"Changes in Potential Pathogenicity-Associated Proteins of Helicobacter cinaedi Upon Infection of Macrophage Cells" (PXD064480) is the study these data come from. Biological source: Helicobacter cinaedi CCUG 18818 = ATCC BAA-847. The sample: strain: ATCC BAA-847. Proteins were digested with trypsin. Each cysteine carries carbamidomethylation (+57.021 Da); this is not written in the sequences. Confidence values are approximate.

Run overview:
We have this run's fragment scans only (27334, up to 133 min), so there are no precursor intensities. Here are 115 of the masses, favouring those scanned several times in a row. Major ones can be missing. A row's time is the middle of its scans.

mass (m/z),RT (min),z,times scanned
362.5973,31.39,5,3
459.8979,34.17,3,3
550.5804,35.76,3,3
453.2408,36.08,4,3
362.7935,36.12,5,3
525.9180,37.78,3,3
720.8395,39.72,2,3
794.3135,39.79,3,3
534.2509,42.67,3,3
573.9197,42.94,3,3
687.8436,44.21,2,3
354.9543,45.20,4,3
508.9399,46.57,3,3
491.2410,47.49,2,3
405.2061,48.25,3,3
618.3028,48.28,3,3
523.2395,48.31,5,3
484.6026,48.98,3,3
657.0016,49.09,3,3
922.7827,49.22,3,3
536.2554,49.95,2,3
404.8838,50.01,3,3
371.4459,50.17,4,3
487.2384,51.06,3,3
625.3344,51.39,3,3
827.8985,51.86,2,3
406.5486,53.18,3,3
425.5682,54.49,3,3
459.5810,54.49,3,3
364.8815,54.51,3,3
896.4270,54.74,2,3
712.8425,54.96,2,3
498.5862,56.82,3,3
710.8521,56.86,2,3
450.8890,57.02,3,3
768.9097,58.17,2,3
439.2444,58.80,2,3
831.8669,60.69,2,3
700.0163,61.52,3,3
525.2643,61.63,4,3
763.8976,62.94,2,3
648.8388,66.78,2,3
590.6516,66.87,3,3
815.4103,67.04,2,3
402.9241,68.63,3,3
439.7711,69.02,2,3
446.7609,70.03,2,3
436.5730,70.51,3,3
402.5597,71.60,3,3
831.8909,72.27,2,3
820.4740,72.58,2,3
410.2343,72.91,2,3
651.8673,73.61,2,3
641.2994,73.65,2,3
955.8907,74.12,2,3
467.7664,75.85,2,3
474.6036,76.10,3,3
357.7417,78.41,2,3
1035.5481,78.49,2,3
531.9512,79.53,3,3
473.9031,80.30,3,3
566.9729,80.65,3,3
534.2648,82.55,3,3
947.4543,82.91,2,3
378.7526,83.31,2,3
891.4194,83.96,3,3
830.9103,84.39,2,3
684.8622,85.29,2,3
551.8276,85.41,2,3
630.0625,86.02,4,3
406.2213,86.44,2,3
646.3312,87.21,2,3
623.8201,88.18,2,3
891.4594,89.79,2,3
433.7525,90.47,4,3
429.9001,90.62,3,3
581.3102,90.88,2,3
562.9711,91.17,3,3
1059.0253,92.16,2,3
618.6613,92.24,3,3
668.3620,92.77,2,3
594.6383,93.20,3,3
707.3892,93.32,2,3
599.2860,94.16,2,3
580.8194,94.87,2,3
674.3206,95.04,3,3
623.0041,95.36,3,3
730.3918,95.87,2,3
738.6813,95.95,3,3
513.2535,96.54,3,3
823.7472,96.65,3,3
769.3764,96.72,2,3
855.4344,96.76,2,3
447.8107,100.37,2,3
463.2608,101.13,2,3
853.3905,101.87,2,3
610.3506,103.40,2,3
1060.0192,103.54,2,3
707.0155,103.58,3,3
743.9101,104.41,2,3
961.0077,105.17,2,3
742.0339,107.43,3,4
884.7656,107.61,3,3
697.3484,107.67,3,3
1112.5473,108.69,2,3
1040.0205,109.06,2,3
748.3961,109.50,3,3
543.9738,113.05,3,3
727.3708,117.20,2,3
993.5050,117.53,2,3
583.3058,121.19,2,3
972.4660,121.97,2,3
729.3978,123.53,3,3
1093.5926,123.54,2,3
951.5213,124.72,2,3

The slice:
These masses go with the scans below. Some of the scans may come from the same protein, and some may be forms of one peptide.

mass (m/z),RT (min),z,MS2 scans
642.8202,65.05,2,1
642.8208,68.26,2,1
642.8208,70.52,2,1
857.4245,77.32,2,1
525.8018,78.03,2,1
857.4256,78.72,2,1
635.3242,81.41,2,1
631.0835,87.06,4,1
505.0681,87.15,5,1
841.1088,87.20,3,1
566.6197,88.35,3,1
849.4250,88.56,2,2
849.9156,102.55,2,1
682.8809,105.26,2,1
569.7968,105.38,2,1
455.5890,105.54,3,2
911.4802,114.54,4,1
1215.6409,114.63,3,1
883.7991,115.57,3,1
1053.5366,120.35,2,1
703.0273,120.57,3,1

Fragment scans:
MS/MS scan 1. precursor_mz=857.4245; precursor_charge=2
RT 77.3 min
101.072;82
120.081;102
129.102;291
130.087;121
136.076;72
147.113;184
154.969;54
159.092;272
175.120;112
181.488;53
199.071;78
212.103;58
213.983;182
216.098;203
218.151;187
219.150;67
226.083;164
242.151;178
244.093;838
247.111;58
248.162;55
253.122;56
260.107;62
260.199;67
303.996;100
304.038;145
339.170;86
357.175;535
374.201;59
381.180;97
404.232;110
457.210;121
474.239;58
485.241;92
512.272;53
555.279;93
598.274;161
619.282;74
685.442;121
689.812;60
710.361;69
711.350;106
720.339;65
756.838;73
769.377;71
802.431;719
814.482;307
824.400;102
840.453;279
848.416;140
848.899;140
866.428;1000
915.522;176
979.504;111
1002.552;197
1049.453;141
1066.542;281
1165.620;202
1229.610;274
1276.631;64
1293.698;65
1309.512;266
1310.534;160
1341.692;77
Peak identities: 147.113 [y1], 248.162 [y2], 769.377 [y7], 866.428 [y8], 979.504 [y9], 1066.542 [y10], 1229.610 [y11], 244.093 [b2], 357.175 [b3], 485.241 [b4], 848.416 [b7], 129.102 [y1-18], 130.087 [y1-17], 802.431 [y8-64], 915.522 [y9-64], 1002.552 [y10-64], 226.083 [b2-18], 339.170 [b3-18], 216.098 [a2], 848.899 [parent-17^2], 242.151 [internal LQ], 247.111 [internal M[Oxidation]V], 101.072 [immonium Q], 136.076 [immonium Y]
Matches:
  NELQYSLPSSTM[Oxidation]VTK	almost certain, 99%
Source protein: 4-hydroxy-tetrahydrodipicolinate reductase (dapB, A0AAI8MNQ4)

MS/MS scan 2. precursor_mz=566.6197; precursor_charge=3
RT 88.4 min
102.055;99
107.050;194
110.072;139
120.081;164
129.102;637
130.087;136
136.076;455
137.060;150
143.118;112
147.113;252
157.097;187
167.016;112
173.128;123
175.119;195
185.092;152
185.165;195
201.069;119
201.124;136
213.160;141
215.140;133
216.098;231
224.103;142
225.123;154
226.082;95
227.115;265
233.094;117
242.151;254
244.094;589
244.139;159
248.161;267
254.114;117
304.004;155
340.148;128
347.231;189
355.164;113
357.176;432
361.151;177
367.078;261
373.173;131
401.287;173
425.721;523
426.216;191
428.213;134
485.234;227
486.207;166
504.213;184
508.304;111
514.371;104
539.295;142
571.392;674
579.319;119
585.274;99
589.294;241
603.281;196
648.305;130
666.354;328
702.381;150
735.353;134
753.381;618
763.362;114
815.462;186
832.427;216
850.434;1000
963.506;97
Relative to scan 1, this peptide measures about 16.00 Da lighter. Recurring here: scan 1's b2, b3, b4, y1 and y2. Shifted by that mass: that scan's y7 to 753.381, y8 to 850.434, y9 to 963.506.
Peak identities: 147.113 [y1], 248.161 [y2], 347.231 [y3], 579.319 [y5], 666.354 [y6], 753.381 [y7], 850.434 [y8], 425.721 [y8^2], 963.506 [y9], 244.094 [b2], 357.176 [b3], 485.234 [b4], 648.305 [b5], 129.102 [y1-18], 130.087 [y1-17], 832.427 [y8-18], 226.082 [b2-18], 340.148 [b3-17], 216.098 [a2], 157.097 [internal PS-28], 173.128 [internal SL-28], 185.092 [internal PS], 201.124 [internal SL], 233.094 [internal TM], 242.151 [internal LQ], 373.173 [internal PSST], 504.213 [internal PSSTM], 603.281 [internal PSSTMV], 102.055 [immonium E], 136.076 [immonium Y]
Matches:
  NELQYSLPSSTMVTK	almost certain, 99%
Source protein: 4-hydroxy-tetrahydrodipicolinate reductase (dapB, A0AAI8MNQ4)

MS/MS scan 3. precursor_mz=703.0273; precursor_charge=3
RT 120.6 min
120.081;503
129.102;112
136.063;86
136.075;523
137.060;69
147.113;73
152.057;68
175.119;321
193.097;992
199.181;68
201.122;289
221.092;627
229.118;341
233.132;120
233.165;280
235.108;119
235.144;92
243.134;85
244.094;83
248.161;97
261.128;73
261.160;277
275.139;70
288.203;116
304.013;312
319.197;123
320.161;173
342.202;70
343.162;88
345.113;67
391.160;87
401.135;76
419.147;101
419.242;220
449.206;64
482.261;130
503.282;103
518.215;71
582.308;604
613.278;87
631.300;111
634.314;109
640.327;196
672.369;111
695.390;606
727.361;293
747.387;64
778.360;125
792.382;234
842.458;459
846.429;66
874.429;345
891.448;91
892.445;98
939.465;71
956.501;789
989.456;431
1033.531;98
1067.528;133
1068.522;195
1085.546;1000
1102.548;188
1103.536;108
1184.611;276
Peak identities: 147.113 [y1], 248.161 [y2], 319.197 [y3], 482.261 [y4], 640.327 [y6], 727.361 [y7], 874.429 [y8], 989.456 [y9], 1102.548 [y10], 261.160 [b2], 503.282 [b4], 792.382 [b7], 891.448 [b8], 129.102 [y1-18], 233.165 [a2], 342.202 [internal IID], 120.081 [immonium F], 136.075 [immonium Y], 892.445 [b8 iso1]
Matches:
  IFLESSDVIIDFSSAYATK as its M+1 isotope	almost certain, 99%
Source protein: 4-hydroxy-tetrahydrodipicolinate reductase (dapB, A0AAI8MNQ4)

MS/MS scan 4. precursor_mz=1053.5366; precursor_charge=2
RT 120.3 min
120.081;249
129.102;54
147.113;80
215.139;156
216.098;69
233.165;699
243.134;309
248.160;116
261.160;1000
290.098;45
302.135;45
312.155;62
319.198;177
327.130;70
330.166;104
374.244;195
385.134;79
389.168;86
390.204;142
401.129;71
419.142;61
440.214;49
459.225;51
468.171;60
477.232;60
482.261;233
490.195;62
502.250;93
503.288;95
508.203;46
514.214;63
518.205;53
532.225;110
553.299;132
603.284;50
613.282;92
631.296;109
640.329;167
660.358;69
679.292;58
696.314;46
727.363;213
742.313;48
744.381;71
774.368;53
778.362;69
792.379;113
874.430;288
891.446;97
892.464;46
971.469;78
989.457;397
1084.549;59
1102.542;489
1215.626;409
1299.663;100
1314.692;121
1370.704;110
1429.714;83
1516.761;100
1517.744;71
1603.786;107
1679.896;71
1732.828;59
Peak identities: 147.113 [y1], 248.160 [y2], 319.198 [y3], 482.261 [y4], 553.299 [y5], 640.329 [y6], 727.363 [y7], 874.430 [y8], 989.457 [y9], 1102.542 [y10], 1215.626 [y11], 1314.692 [y12], 1429.714 [y13], 1516.761 [y14], 1603.786 [y15], 1732.828 [y16], 261.160 [b2], 374.244 [b3], 503.288 [b4], 792.379 [b7], 891.446 [b8], 129.102 [y1-18], 774.368 [b7-18], 233.165 [a2], 215.139 [internal LE-28], 243.134 [internal LE], 290.098 [internal SSD], 302.135 [internal SDV], 312.155 [internal LES-18], 330.166 [internal LES], 389.168 [internal SSDV], 390.204 [internal FLE], 419.142 [internal ESSD], 477.232 [internal FLES], 120.081 [immonium F]
Matches:
  IFLESSDVIIDFSSAYATK	almost certain, 99%
Source protein: 4-hydroxy-tetrahydrodipicolinate reductase (dapB, A0AAI8MNQ4)

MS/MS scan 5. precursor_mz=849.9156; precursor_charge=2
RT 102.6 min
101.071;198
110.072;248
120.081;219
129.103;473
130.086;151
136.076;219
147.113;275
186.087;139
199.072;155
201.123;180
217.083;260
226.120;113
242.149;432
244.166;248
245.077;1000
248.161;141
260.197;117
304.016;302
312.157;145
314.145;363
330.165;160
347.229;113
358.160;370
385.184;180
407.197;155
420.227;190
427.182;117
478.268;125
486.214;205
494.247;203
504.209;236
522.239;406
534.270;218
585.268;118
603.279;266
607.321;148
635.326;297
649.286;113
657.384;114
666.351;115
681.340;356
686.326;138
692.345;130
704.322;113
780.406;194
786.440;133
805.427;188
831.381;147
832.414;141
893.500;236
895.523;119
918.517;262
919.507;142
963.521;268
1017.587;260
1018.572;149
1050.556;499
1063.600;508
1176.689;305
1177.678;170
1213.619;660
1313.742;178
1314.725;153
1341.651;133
Compared with scan 2, this peptide measures about 0.98 Da heavier. The peaks in common include that scan's y1, y2, y3, y6 and y9. Shifted by that mass: that scan's b2 to 245.077, b3 to 358.160, b4 to 486.214, b5 to 649.286.
Peak identities: 147.113 [y1], 248.161 [y2], 347.229 [y3], 478.268 [y4], 666.351 [y6], 963.521 [y9], 1050.556 [y10], 1213.619 [y11], 607.321 [y11^2], 1341.651 [y12], 245.077 [b2], 358.160 [b3], 486.214 [b4], 649.286 [b5], 129.103 [y1-18], 130.086 [y1-17], 832.414 [y8-18], 831.381 [b7-18], 217.083 [a2], 330.165 [a3], 504.209 [internal PSSTM], 603.279 [internal PSSTMV], 101.071 [immonium Q], 136.076 [immonium Y]
Matches:
  N[Deamidated]ELQYSLPSSTMVTK	almost certain, 98%
Source protein: 4-hydroxy-tetrahydrodipicolinate reductase (dapB, A0AAI8MNQ4)

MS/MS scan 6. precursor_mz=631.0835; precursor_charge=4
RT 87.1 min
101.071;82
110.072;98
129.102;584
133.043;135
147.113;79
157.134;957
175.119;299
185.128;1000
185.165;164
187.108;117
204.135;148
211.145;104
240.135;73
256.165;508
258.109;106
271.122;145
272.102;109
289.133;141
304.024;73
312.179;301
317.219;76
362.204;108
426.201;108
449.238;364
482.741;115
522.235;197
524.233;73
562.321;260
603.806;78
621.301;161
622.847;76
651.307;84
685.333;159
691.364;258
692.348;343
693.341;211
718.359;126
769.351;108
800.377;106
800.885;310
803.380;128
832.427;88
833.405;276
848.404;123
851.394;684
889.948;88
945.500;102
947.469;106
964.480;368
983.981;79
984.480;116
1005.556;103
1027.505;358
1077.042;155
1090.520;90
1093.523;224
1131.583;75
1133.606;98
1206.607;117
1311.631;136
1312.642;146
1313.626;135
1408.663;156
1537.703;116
Peak identities: 175.119 [y1], 312.179 [y2], 449.238 [y3], 562.321 [y4], 691.364 [y5], 851.394 [y6], 426.201 [y6^2], 964.480 [y7], 482.741 [y7^2], 1093.523 [y8], 1206.607 [y9], 603.806 [y9^2], 1408.663 [y11], 1537.703 [y12], 769.351 [y12^2], 833.405 [y13^2], 889.948 [y14^2], 983.981 [y16^2], 1027.505 [y17^2], 685.333 [y17^3], 1077.042 [y18^2], 718.359 [y18^3], 185.128 [b2], 256.165 [b3], 157.134 [a2], 187.108 [internal VS], 110.072 [immonium H], 133.043 [immonium C(cam)], 984.480 [y16^2 iso1]
Matches:
  IAALVSSTLKESDIEICEIHHR	almost certain, 99%
Source protein: 4-hydroxy-tetrahydrodipicolinate reductase (dapB, A0AAI8MNQ4)

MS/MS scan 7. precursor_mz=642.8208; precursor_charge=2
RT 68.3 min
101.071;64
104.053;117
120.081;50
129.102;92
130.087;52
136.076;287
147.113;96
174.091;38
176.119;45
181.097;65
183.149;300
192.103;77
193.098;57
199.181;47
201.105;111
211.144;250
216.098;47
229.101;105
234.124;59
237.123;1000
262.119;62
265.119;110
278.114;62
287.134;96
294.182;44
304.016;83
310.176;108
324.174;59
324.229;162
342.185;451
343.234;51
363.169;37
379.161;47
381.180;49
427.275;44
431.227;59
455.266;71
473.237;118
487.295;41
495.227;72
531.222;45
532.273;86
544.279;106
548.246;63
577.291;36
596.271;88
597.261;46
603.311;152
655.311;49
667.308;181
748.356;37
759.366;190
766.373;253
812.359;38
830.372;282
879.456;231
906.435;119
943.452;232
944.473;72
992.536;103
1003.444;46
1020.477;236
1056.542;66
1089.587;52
Peak identities: 147.113 [y1], 381.180 [y3], 495.227 [y4], 596.271 [y5], 667.308 [y6], 830.372 [y7], 943.452 [y8], 1056.542 [y9], 229.101 [b2], 342.185 [b3], 455.266 [b4], 129.102 [y1-18], 130.087 [y1-17], 363.169 [y3-18], 431.227 [y4-64], 532.273 [y5-64], 603.311 [y6-64], 766.373 [y7-64], 812.359 [y7-18], 879.456 [y8-64], 992.536 [y9-64], 1089.587 [y10-64], 324.174 [b3-18], 201.105 [a2], 427.275 [a4], 287.134 [internal ATN], 324.229 [internal PIL], 487.295 [internal PILY], 104.053 [immonium M], 136.076 [immonium Y]
Matches:
  MPILYATNM[Oxidation]SK	almost certain, 99%
Source protein: 4-hydroxy-tetrahydrodipicolinate reductase (dapB, A0AAI8MNQ4)
Likely co-fragmented peptide: TYNFSQAYYK (2+), giving 265.119 [b2], 310.176 [y2], 379.161 [b3], 473.237 [y3], 544.279 [y4], 759.366 [y6], 906.435 [y7], 1020.477 [y8]

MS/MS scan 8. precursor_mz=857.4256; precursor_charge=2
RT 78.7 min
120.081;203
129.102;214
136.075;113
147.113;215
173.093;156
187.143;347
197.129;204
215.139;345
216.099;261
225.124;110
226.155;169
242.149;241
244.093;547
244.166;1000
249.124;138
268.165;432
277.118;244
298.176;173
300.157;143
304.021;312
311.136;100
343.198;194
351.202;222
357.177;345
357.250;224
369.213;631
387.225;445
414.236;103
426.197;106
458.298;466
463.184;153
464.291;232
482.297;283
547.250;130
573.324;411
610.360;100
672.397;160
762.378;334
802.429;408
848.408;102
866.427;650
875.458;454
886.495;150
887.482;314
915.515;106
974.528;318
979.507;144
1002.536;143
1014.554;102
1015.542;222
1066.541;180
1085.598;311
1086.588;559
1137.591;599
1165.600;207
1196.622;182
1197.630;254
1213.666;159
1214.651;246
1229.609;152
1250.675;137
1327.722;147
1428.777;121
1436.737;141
Same precursor as scan 1. Recurring here: scan 1's b2, b3, b7, y1, y8, y9, y10 and y11.
Peak identities: 147.113 [y1], 866.427 [y8], 979.507 [y9], 1066.541 [y10], 1229.609 [y11], 244.093 [b2], 357.177 [b3], 848.408 [b7], 129.102 [y1-18], 802.429 [y8-64], 915.515 [y9-64], 216.099 [a2], 136.075 [immonium Y]
Matches:
  NELQYSLPSSTM[Oxidation]VTK	almost certain, 99%
Source protein: 4-hydroxy-tetrahydrodipicolinate reductase (dapB, A0AAI8MNQ4)
Likely co-fragmented peptide: ATITLQAQSQVNTLPK (2+), giving 173.093 [b2], 244.166 [y2], 357.250 [y3], 387.225 [b4], 458.298 [y4], 886.495 [y8], 1014.554 [y9], 1085.598 [y10]

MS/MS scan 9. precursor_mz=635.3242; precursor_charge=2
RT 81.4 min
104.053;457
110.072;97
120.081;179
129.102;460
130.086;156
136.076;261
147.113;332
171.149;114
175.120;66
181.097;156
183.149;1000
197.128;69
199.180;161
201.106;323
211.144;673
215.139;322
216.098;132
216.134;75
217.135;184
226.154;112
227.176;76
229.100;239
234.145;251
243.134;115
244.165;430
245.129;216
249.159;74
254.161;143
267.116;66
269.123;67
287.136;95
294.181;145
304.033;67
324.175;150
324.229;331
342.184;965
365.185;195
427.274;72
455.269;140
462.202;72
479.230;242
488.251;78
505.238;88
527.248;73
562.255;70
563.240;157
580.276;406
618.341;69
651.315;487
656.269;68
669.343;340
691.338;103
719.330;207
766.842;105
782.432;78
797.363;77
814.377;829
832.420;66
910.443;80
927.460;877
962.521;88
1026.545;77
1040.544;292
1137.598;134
Peak identities: 147.113 [y1], 234.145 [y2], 365.185 [y3], 479.230 [y4], 580.276 [y5], 651.315 [y6], 814.377 [y7], 927.460 [y8], 1040.544 [y9], 1137.598 [y10], 229.100 [b2], 342.184 [b3], 455.269 [b4], 129.102 [y1-18], 130.086 [y1-17], 216.134 [y2-18], 462.202 [y4-17], 910.443 [y8-17], 324.175 [b3-18], 201.106 [a2], 427.274 [a4], 183.149 [internal PI-28], 199.180 [internal IL-28], 211.144 [internal PI], 216.098 [internal TN], 227.176 [internal IL], 269.123 [internal ATN-18], 287.136 [internal ATN], 324.229 [internal PIL], 104.053 [immonium M], 136.076 [immonium Y]
Matches:
  MPILYATNMSK as its M+1 isotope	almost certain, 99%
Source protein: 4-hydroxy-tetrahydrodipicolinate reductase (dapB, A0AAI8MNQ4)

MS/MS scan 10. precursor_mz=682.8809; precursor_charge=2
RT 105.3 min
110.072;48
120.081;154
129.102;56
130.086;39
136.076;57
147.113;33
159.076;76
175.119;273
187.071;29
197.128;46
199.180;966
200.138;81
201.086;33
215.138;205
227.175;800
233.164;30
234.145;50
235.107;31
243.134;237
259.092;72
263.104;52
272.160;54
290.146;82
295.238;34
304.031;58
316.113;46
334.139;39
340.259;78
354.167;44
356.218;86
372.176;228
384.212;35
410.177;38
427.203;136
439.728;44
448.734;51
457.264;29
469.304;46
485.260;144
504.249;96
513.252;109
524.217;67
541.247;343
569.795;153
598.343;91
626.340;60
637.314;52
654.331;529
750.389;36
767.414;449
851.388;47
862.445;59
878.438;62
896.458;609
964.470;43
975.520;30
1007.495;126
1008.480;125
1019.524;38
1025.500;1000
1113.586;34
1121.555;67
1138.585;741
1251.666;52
Peak identities: 175.119 [y1], 290.146 [y2], 427.203 [y3], 541.247 [y4], 654.331 [y5], 767.414 [y6], 384.212 [y6^2], 896.458 [y7], 448.734 [y7^2], 1025.500 [y8], 513.252 [y8^2], 1138.585 [y9], 569.795 [y9^2], 1251.666 [y10], 626.340 [y10^2], 227.175 [b2], 340.259 [b3], 469.304 [b4], 598.343 [b5], 410.177 [y3-17], 524.217 [y4-17], 750.389 [y6-17], 878.438 [y7-18], 439.728 [y7-18^2], 1007.495 [y8-18], 1008.480 [y8-17], 504.249 [y8-18^2], 1121.555 [y9-17], 199.180 [a2], 215.138 [internal IE-28], 243.134 [internal IE], 259.092 [internal EE], 354.167 [internal IEE-18], 356.218 [internal LIE], 372.176 [internal IEE], 485.260 [internal LIEE], 110.072 [immonium H]
Matches:
  LLIEEILNHDR	almost certain, 99%
Source protein: 4-hydroxy-tetrahydrodipicolinate reductase (dapB, A0AAI8MNQ4)

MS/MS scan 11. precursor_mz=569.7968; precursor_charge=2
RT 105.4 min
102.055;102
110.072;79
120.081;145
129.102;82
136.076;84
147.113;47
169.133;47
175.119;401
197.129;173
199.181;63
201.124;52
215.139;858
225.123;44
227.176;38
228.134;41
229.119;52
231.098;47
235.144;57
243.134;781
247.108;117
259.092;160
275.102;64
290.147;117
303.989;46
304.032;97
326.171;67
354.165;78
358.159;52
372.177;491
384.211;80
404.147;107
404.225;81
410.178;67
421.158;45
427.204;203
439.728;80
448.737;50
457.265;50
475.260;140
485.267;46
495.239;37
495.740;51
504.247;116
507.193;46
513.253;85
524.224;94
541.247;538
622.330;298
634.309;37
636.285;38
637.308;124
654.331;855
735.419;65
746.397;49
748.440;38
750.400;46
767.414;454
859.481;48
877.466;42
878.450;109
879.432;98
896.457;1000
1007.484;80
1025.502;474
Relative to scan 10, this peptide measures about 226.17 Da lighter. Shared peaks include that scan's y4, y5, y6, y6^2, y7, y7^2, y8 and y8^2. Moved by the same mass: that scan's b4 to 243.134 (b2 here), b5 to 372.177 (b3 here).
Peak identities: 175.119 [y1], 290.147 [y2], 427.204 [y3], 541.247 [y4], 654.331 [y5], 767.414 [y6], 384.211 [y6^2], 896.457 [y7], 448.737 [y7^2], 1025.502 [y8], 513.253 [y8^2], 243.134 [b2], 372.177 [b3], 410.178 [y3-17], 524.224 [y4-17], 637.308 [y5-17], 878.450 [y7-18], 879.432 [y7-17], 439.728 [y7-18^2], 1007.484 [y8-18], 504.247 [y8-18^2], 225.123 [b2-18], 354.165 [b3-18], 215.139 [a2], 199.181 [internal IL-28], 227.176 [internal IL], 228.134 [internal LN], 231.098 [internal EE-28], 259.092 [internal EE], 102.055 [immonium E], 110.072 [immonium H]
Matches:
  IEEILNHDR	almost certain, 99%
Source protein: 4-hydroxy-tetrahydrodipicolinate reductase (dapB, A0AAI8MNQ4)

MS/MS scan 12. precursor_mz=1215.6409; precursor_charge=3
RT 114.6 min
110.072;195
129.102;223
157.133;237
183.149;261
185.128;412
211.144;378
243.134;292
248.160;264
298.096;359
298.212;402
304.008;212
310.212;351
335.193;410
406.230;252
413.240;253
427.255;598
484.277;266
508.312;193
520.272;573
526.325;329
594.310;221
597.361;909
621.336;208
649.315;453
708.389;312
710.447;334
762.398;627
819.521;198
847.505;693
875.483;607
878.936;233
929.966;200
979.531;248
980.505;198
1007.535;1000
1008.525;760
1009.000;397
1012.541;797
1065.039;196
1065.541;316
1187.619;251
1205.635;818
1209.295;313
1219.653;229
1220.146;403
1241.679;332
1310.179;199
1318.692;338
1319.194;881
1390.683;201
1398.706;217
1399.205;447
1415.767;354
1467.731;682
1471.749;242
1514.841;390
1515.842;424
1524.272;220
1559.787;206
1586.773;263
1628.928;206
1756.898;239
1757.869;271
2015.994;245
Peak identities: 248.160 [y2], 335.193 [y3], 406.230 [y4], 520.272 [y5], 649.315 [y6], 762.398 [y7], 875.483 [y8], 1012.541 [y9], 1241.679 [y11], 1471.749 [y13], 1586.773 [y14], 878.936 [y16^2], 2015.994 [y19], 1065.039 [y20^2], 1219.653 [y23^2], 1318.692 [y25^2], 1398.706 [y26^2], 185.128 [b2], 298.212 [b3], 427.255 [b4], 526.325 [b5], 597.361 [b6], 710.447 [b7], 847.505 [b8], 1007.535 [b9], 1205.635 [b11], 1415.767 [b13], 708.389 [b13^2], 1514.841 [b14], 129.102 [y1-18], 1310.179 [y25-17^2], 508.312 [b5-18], 1187.619 [b11-18], 594.310 [b11-18^2], 157.133 [a2], 1209.295 [parent-17^3], 183.149 [internal PL-28], 211.144 [internal PL], 243.134 [internal LE], 298.096 [internal HC], 310.212 [internal PLV], 413.240 [internal LEVA], 110.072 [immonium H], 1065.541 [y20^2 iso1], 1220.146 [y23^2 iso1], 1319.194 [y25^2 iso1], 1399.205 [y26^2 iso1], 1515.842 [b14 iso1]
Matches:
  ALLEVALHCPTPLVIGTTGLDDDTKHLLENASTK as its M+2 isotope	almost certain, 99%
Source protein: 4-hydroxy-tetrahydrodipicolinate reductase (dapB, A0AAI8MNQ4)

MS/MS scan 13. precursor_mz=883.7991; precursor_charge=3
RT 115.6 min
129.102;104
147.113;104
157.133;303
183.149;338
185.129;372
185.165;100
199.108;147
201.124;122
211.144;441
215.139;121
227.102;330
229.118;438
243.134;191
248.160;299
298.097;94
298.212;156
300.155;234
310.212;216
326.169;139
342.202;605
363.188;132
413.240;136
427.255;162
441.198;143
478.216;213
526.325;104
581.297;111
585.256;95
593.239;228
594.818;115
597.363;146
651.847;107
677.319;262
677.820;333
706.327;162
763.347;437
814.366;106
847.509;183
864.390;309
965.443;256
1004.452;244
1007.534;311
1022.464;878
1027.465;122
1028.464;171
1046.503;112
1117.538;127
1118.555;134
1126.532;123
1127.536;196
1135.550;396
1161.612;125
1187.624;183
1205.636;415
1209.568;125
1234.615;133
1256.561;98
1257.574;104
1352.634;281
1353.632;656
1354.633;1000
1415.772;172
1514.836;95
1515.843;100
Peak identities: 147.113 [y1], 248.160 [y2], 363.188 [y3], 478.216 [y4], 593.239 [y5], 706.327 [y6], 763.347 [y7], 864.390 [y8], 965.443 [y9], 1022.464 [y10], 1135.550 [y11], 1234.615 [y12], 185.129 [b2], 298.212 [b3], 427.255 [b4], 526.325 [b5], 597.363 [b6], 847.509 [b8], 1007.534 [b9], 1205.636 [b11], 651.847 [b12^2], 1415.772 [b13], 1514.836 [b14], 129.102 [y1-18], 1004.452 [y10-18], 1117.538 [y11-18], 1187.624 [b11-18], 157.133 [a2], 183.149 [internal PL-28], 199.108 [internal PT], 201.124 [internal EV-28], 211.144 [internal PL], 215.139 [internal LE-28], 229.118 [internal EV], 243.134 [internal LE], 298.097 [internal HC], 300.155 [internal EVA], 310.212 [internal PLV], 342.202 [internal LEV], 413.240 [internal LEVA], 1515.843 [b14 iso1]
Matches:
  ALLEVALHCPTPLVIGTTGLDDDTK	almost certain, 99%
Source protein: 4-hydroxy-tetrahydrodipicolinate reductase (dapB, A0AAI8MNQ4)

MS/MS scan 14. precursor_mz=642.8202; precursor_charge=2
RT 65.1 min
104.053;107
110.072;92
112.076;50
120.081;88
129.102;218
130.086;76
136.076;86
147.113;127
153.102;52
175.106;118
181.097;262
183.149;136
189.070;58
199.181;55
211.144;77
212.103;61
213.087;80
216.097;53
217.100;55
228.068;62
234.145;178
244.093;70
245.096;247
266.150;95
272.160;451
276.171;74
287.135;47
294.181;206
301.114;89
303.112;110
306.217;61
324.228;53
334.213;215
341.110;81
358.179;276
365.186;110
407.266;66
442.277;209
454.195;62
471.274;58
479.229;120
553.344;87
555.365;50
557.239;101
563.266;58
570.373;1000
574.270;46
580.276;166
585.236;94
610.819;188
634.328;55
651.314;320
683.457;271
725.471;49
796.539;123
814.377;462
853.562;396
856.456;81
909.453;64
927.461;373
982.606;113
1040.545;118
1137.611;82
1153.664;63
Peak identities: 147.113 [y1], 234.145 [y2], 365.186 [y3], 479.229 [y4], 580.276 [y5], 651.314 [y6], 814.377 [y7], 927.461 [y8], 1040.545 [y9], 245.096 [b2], 358.179 [b3], 634.328 [b5], 129.102 [y1-18], 130.086 [y1-17], 909.453 [y8-18], 181.097 [b2-64], 294.181 [b3-64], 407.266 [b4-64], 856.456 [b8-64], 217.100 [a2], 610.819 [parent-64^2], 287.135 [internal ATN], 324.228 [internal PIL], 104.053 [immonium M], 136.076 [immonium Y]
Matches:
  M[Oxidation]PILYATNMSK	almost certain, 99%
Source protein: 4-hydroxy-tetrahydrodipicolinate reductase (dapB, A0AAI8MNQ4)
Likely co-fragmented peptide: MGNEGLIPGLRK (2+), giving 189.070 [b2], 303.112 [b3], 570.373 [y5], 683.457 [y6], 796.539 [y7], 853.562 [y8], 982.606 [y9], 1153.664 [y11]

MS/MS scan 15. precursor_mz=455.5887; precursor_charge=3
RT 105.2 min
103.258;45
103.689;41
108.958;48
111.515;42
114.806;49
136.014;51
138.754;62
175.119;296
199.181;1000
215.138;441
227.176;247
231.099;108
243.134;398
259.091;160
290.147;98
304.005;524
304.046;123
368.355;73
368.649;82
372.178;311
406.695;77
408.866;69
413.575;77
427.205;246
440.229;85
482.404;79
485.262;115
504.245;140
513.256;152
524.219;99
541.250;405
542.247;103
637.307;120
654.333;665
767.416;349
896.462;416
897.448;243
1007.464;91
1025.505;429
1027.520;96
The same neutral mass as scan 10, at another charge and at about the same time. The peaks in common include that scan's y2, y3, y4, y5, y6, y7, y8 and y8^2.
Peak identities: 175.119 [y1], 290.147 [y2], 427.205 [y3], 541.250 [y4], 654.333 [y5], 767.416 [y6], 896.462 [y7], 1025.505 [y8], 513.256 [y8^2], 227.176 [b2], 524.219 [y4-17], 637.307 [y5-17], 504.245 [y8-18^2], 199.181 [a2], 215.138 [internal IE-28], 231.099 [internal EE-28], 243.134 [internal IE], 259.091 [internal EE], 372.178 [internal IEE], 485.262 [internal LIEE]
Matches:
  LLIEEILNHDR	almost certain, 99%
Source protein: 4-hydroxy-tetrahydrodipicolinate reductase (dapB, A0AAI8MNQ4)

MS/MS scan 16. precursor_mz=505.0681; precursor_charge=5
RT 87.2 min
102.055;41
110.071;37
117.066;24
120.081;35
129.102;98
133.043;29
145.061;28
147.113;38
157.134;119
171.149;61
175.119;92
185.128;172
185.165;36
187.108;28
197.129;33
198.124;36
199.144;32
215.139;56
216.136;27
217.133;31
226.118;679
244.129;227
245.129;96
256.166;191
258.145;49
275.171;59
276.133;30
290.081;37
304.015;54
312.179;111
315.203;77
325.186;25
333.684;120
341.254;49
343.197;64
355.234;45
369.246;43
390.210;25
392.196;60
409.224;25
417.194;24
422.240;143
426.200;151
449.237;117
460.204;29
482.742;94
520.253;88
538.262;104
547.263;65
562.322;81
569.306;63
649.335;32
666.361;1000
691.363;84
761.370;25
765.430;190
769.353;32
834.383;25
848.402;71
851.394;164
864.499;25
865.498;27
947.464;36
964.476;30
The same neutral mass as scan 6, in a different charge state and at about the same time. The peaks in common include scan 6's y3, y4, y5, y6, y6^2, y7, y7^2 and y12^2.
Peak identities: 175.119 [y1], 312.179 [y2], 449.237 [y3], 562.322 [y4], 691.363 [y5], 851.394 [y6], 426.200 [y6^2], 964.476 [y7], 482.742 [y7^2], 547.263 [y8^2], 769.353 [y12^2], 185.128 [b2], 256.166 [b3], 369.246 [b4], 417.194 [y6-18^2], 538.262 [y8-18^2], 157.134 [a2], 341.254 [a4], 355.234 [internal AALV], 460.204 [internal KESD], 102.055 [immonium E], 110.071 [immonium H], 133.043 [immonium C(cam)]
Matches:
  IAALVSSTLKESDIEICEIHHR	almost certain, 99%
Source protein: 4-hydroxy-tetrahydrodipicolinate reductase (dapB, A0AAI8MNQ4)
Likely co-fragmented peptide: GSVVPFFQK (2+), giving 145.061 [b2], 147.113 [y1], 244.129 [b3], 275.171 [y2], 343.197 [b4], 422.240 [y3], 569.306 [y4], 666.361 [y5], 765.430 [y6], 864.499 [y7]

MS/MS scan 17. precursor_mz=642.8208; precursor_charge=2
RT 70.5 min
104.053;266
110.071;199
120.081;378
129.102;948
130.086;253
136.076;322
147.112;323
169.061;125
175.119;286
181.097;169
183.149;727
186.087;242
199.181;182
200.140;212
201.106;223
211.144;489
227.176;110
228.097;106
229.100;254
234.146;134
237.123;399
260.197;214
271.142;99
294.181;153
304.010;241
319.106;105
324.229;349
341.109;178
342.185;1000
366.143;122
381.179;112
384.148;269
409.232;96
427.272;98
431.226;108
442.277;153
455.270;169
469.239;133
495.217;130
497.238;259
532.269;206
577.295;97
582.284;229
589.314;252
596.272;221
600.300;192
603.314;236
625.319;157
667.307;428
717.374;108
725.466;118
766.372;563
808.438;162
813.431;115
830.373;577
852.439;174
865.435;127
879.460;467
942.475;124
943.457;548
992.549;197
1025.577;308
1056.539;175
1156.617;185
Same precursor as scan 7, but 2 min later. The peaks in common include scan 7's y1, y3, y4, y5, y6, y7, y8 and y9.
Peak identities: 147.112 [y1], 234.146 [y2], 381.179 [y3], 495.217 [y4], 596.272 [y5], 667.307 [y6], 830.373 [y7], 943.457 [y8], 1056.539 [y9], 577.295 [y10^2], 229.100 [b2], 342.185 [b3], 455.270 [b4], 129.102 [y1-18], 130.086 [y1-17], 431.226 [y4-64], 532.269 [y5-64], 603.314 [y6-64], 766.372 [y7-64], 879.460 [y8-64], 201.106 [a2], 427.272 [a4], 324.229 [internal PIL], 104.053 [immonium M], 136.076 [immonium Y]
Matches:
  MPILYATNM[Oxidation]SK	almost certain, 99%
Source protein: 4-hydroxy-tetrahydrodipicolinate reductase (dapB, A0AAI8MNQ4)

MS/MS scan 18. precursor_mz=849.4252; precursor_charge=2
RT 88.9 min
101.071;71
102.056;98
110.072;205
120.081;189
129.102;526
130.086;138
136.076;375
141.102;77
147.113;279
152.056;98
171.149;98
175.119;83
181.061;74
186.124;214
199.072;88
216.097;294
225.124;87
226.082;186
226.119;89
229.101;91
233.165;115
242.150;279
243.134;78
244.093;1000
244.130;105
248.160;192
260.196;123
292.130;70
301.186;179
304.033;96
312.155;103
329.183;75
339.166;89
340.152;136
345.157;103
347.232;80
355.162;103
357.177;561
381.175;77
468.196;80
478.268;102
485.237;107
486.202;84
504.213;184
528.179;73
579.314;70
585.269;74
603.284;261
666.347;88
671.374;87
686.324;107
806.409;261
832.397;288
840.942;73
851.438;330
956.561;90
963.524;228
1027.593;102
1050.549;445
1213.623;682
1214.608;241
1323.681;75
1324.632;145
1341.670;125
Same neutral mass as scan 2, at another charge. Recurring here: scan 2's b3, b4, y1, y2, y3, y5, y6 and y9.
Peak identities: 147.113 [y1], 248.160 [y2], 347.232 [y3], 478.268 [y4], 579.314 [y5], 666.347 [y6], 963.524 [y9], 1050.549 [y10], 1213.623 [y11], 1341.670 [y12], 244.093 [b2], 357.177 [b3], 485.237 [b4], 129.102 [y1-18], 130.086 [y1-17], 1324.632 [y12-17], 226.082 [b2-18], 339.166 [b3-18], 340.152 [b3-17], 216.097 [a2], 329.183 [a3], 225.124 [internal EL-18], 242.150 [internal LQ], 243.134 [internal EL], 292.130 [internal QY], 504.213 [internal PSSTM], 603.284 [internal PSSTMV], 101.071 [immonium Q], 102.056 [immonium E], 136.076 [immonium Y]
Matches:
  NELQYSLPSSTMVTK	almost certain, 99%
Source protein: 4-hydroxy-tetrahydrodipicolinate reductase (dapB, A0AAI8MNQ4)

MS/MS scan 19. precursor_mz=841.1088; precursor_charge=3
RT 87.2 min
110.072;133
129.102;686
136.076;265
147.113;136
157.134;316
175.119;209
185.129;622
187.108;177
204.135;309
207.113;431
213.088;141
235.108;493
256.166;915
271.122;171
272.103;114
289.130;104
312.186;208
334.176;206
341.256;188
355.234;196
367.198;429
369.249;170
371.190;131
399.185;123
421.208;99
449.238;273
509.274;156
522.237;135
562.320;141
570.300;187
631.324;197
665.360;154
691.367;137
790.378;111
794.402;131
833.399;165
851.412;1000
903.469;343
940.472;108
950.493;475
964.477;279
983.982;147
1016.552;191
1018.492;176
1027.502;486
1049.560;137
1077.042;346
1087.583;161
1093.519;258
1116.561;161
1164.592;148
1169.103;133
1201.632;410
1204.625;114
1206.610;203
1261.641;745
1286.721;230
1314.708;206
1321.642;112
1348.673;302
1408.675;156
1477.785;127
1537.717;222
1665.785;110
The same neutral mass as scan 6, at another charge and at about the same time. Shared peaks include that scan's y8, y9, y11, y12, y13^2, y16^2, y17^2 and y18^2.
Peak identities: 175.119 [y1], 449.238 [y3], 562.320 [y4], 691.367 [y5], 964.477 [y7], 1093.519 [y8], 1206.610 [y9], 1321.642 [y10], 1408.675 [y11], 1537.717 [y12], 1665.785 [y13], 833.399 [y13^2], 940.472 [y15^2], 983.982 [y16^2], 1027.502 [y17^2], 1077.042 [y18^2], 1169.103 [y20^2], 1204.625 [y21^2], 185.129 [b2], 256.166 [b3], 369.249 [b4], 1018.492 [y17-18^2], 157.134 [a2], 341.256 [a4], 355.234 [internal AALV], 110.072 [immonium H]
Matches:
  IAALVSSTLKESDIEICEIHHR	almost certain, 99%
Source protein: 4-hydroxy-tetrahydrodipicolinate reductase (dapB, A0AAI8MNQ4)
Likely co-fragmented peptide: AYVSPDVVGGEVAGAYK (2+), giving 147.113 [y1], 235.108 [b2], 334.176 [b3], 421.208 [b4], 509.274 [y5], 794.402 [y8], 950.493 [y10], 1049.560 [y11], 1164.592 [y12], 1261.641 [y13], 1348.673 [y14]

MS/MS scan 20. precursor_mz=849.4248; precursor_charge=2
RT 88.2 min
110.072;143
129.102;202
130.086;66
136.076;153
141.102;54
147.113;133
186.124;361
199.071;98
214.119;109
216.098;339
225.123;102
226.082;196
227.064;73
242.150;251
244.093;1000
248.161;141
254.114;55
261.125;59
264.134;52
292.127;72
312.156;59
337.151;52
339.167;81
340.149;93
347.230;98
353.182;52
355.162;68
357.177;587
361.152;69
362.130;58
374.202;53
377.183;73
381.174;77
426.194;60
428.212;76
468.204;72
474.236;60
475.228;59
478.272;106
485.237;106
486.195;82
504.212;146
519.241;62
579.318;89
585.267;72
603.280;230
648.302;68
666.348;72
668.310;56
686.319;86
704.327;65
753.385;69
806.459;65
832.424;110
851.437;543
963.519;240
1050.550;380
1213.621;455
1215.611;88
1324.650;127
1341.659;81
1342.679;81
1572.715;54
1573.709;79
Same precursor as scan 18. The peaks in common include that scan's y3, y4, y5, y6, y9, y10, y11 and y12.
Peak identities: 147.113 [y1], 248.161 [y2], 347.230 [y3], 478.272 [y4], 579.318 [y5], 666.348 [y6], 753.385 [y7], 963.519 [y9], 1050.550 [y10], 1213.621 [y11], 1341.659 [y12], 244.093 [b2], 357.177 [b3], 485.237 [b4], 648.302 [b5], 129.102 [y1-18], 130.086 [y1-17], 832.424 [y8-18], 1324.650 [y12-17], 226.082 [b2-18], 227.064 [b2-17], 339.167 [b3-18], 340.149 [b3-17], 468.204 [b4-17], 216.098 [a2], 242.150 [internal LQ], 264.134 [internal QY-28], 292.127 [internal QY], 504.212 [internal PSSTM], 603.280 [internal PSSTMV], 136.076 [immonium Y]
Matches:
  NELQYSLPSSTMVTK	almost certain, 99%
Source protein: 4-hydroxy-tetrahydrodipicolinate reductase (dapB, A0AAI8MNQ4)

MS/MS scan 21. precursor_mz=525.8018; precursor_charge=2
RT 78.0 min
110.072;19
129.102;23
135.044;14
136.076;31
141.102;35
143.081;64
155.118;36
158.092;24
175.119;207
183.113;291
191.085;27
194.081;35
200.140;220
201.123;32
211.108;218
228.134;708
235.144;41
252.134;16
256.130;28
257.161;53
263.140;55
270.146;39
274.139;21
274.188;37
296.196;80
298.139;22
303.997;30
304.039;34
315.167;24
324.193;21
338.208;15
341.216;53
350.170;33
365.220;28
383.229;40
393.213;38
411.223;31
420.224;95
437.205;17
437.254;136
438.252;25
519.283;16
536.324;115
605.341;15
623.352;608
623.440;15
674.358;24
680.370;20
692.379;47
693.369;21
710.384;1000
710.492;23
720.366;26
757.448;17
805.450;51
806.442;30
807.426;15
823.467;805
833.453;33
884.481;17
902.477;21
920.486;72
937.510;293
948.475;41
Peak identities: 175.119 [y1], 274.188 [y2], 437.254 [y3], 536.324 [y4], 623.352 [y5], 710.384 [y6], 823.467 [y7], 937.510 [y8], 228.134 [b2], 341.216 [b3], 158.092 [y1-17], 257.161 [y2-17], 420.224 [y3-17], 605.341 [y5-18], 692.379 [y6-18], 805.450 [y7-18], 806.442 [y7-17], 920.486 [y8-17], 211.108 [b2-17], 324.193 [b3-17], 411.223 [b4-17], 200.140 [a2], 183.113 [internal LS-18], 201.123 [internal LS], 235.144 [internal VY-28], 256.130 [internal SSV-18], 263.140 [internal VY], 274.139 [internal SSV], 315.167 [internal NLS], 350.170 [internal SVY], 437.205 [internal SSVY], 136.076 [immonium Y]
Matches:
  LNLSSVYVR	almost certain, 99%
Source protein: 4-hydroxy-tetrahydrodipicolinate reductase (dapB, A0AAI8MNQ4)

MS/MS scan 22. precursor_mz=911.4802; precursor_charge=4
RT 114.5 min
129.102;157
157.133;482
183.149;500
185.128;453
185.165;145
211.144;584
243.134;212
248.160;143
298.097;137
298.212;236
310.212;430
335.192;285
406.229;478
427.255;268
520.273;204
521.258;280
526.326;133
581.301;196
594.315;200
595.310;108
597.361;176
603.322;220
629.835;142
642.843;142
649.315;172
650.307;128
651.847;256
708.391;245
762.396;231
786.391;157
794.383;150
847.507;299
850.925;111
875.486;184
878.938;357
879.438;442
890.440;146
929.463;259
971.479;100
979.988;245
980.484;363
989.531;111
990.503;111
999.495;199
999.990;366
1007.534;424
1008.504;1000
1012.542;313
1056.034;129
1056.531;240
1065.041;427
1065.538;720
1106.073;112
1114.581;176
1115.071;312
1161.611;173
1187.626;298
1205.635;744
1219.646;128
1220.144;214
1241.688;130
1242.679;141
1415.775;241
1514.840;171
Against scan 13, this peptide measures about 993.52 Da heavier. The peaks in common include scan 13's b6, b8, b9, b11, b12^2, b13, b14 and y2.
Peak identities: 248.160 [y2], 335.192 [y3], 406.229 [y4], 520.273 [y5], 649.315 [y6], 762.396 [y7], 875.486 [y8], 1012.542 [y9], 1241.688 [y11], 878.938 [y16^2], 929.463 [y17^2], 979.988 [y18^2], 1008.504 [y19^2], 1065.041 [y20^2], 1114.581 [y21^2], 1219.646 [y23^2], 185.128 [b2], 298.212 [b3], 427.255 [b4], 526.326 [b5], 597.361 [b6], 847.507 [b8], 1007.534 [b9], 1205.635 [b11], 603.322 [b11^2], 651.847 [b12^2], 1415.775 [b13], 708.391 [b13^2], 1514.840 [b14], 129.102 [y1-18], 971.479 [y18-17^2], 999.495 [y19-18^2], 999.990 [y19-17^2], 1056.034 [y20-18^2], 1056.531 [y20-17^2], 989.531 [b9-18], 1187.626 [b11-18], 594.315 [b11-18^2], 642.843 [b12-18^2], 157.133 [a2], 183.149 [internal PL-28], 211.144 [internal PL], 243.134 [internal LE], 298.097 [internal HC], 310.212 [internal PLV], 879.438 [y16^2 iso1], 980.484 [y18^2 iso1], 1065.538 [y20^2 iso1], 1220.144 [y23^2 iso1]
Matches:
  ALLEVALHCPTPLVIGTTGLDDDTKHLLENASTK	almost certain, 99%
Source protein: 4-hydroxy-tetrahydrodipicolinate reductase (dapB, A0AAI8MNQ4)

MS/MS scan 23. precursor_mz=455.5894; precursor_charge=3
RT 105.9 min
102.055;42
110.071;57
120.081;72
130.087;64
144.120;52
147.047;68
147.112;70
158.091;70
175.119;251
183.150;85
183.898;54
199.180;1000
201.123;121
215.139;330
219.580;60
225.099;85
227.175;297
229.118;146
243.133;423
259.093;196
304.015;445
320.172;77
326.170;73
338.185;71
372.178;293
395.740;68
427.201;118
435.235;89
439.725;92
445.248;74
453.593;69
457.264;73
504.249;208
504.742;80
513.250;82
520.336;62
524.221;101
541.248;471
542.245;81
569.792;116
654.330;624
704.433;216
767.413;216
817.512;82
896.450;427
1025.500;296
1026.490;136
Same neutral mass as scan 10, in a different charge state. The peaks in common include scan 10's y3, y4, y5, y6, y7, y8, y8^2 and y9^2.
Peak identities: 175.119 [y1], 427.201 [y3], 541.248 [y4], 654.330 [y5], 767.413 [y6], 896.450 [y7], 1025.500 [y8], 513.250 [y8^2], 569.792 [y9^2], 227.175 [b2], 158.091 [y1-17], 524.221 [y4-17], 439.725 [y7-18^2], 504.249 [y8-18^2], 504.742 [y8-17^2], 199.180 [a2], 215.139 [internal IE-28], 243.133 [internal IE], 259.093 [internal EE], 372.178 [internal IEE], 102.055 [immonium E], 110.071 [immonium H]
Matches:
  LLIEEILNHDR	almost certain, 99%
Source protein: 4-hydroxy-tetrahydrodipicolinate reductase (dapB, A0AAI8MNQ4)

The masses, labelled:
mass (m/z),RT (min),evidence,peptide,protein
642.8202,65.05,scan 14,M[Oxidation]PILYATNMSK,dapB
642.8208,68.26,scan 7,MPILYATNM[Oxidation]SK,dapB
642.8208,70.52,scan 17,MPILYATNM[Oxidation]SK,dapB
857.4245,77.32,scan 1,NELQYSLPSSTM[Oxidation]VTK,dapB
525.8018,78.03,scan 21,LNLSSVYVR,dapB
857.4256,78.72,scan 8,NELQYSLPSSTM[Oxidation]VTK,dapB
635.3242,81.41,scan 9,MPILYATNMSK as its M+1 isotope,dapB
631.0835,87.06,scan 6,IAALVSSTLKESDIEICEIHHR,dapB
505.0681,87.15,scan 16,IAALVSSTLKESDIEICEIHHR,dapB
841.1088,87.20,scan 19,IAALVSSTLKESDIEICEIHHR,dapB
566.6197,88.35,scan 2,NELQYSLPSSTMVTK,dapB
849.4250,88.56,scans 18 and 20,NELQYSLPSSTMVTK,dapB
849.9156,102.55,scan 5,N[Deamidated]ELQYSLPSSTMVTK,dapB
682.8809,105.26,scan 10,LLIEEILNHDR,dapB
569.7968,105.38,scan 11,IEEILNHDR,dapB
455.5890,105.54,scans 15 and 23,LLIEEILNHDR,dapB
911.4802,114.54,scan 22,ALLEVALHCPTPLVIGTTGLDDDTKHLLENASTK,dapB
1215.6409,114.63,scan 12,ALLEVALHCPTPLVIGTTGLDDDTKHLLENASTK as its M+2 isotope,dapB
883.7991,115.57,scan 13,ALLEVALHCPTPLVIGTTGLDDDTK,dapB
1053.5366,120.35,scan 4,IFLESSDVIIDFSSAYATK,dapB
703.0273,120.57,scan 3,IFLESSDVIIDFSSAYATK as its M+1 isotope,dapB

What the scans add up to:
- Scans 1, 2, 3, 4, 5, 6, 7, 8, 9, 10, 11, 12, 13, 14, 15, 16, 17, 18, 19, 20, 21, 22 and 23: 9 peptides of 4-hydroxy-tetrahydrodipicolinate reductase (dapB, A0AAI8MNQ4). These scans cover residues 16-50, 54-117 and 125-146 of its 255 residues.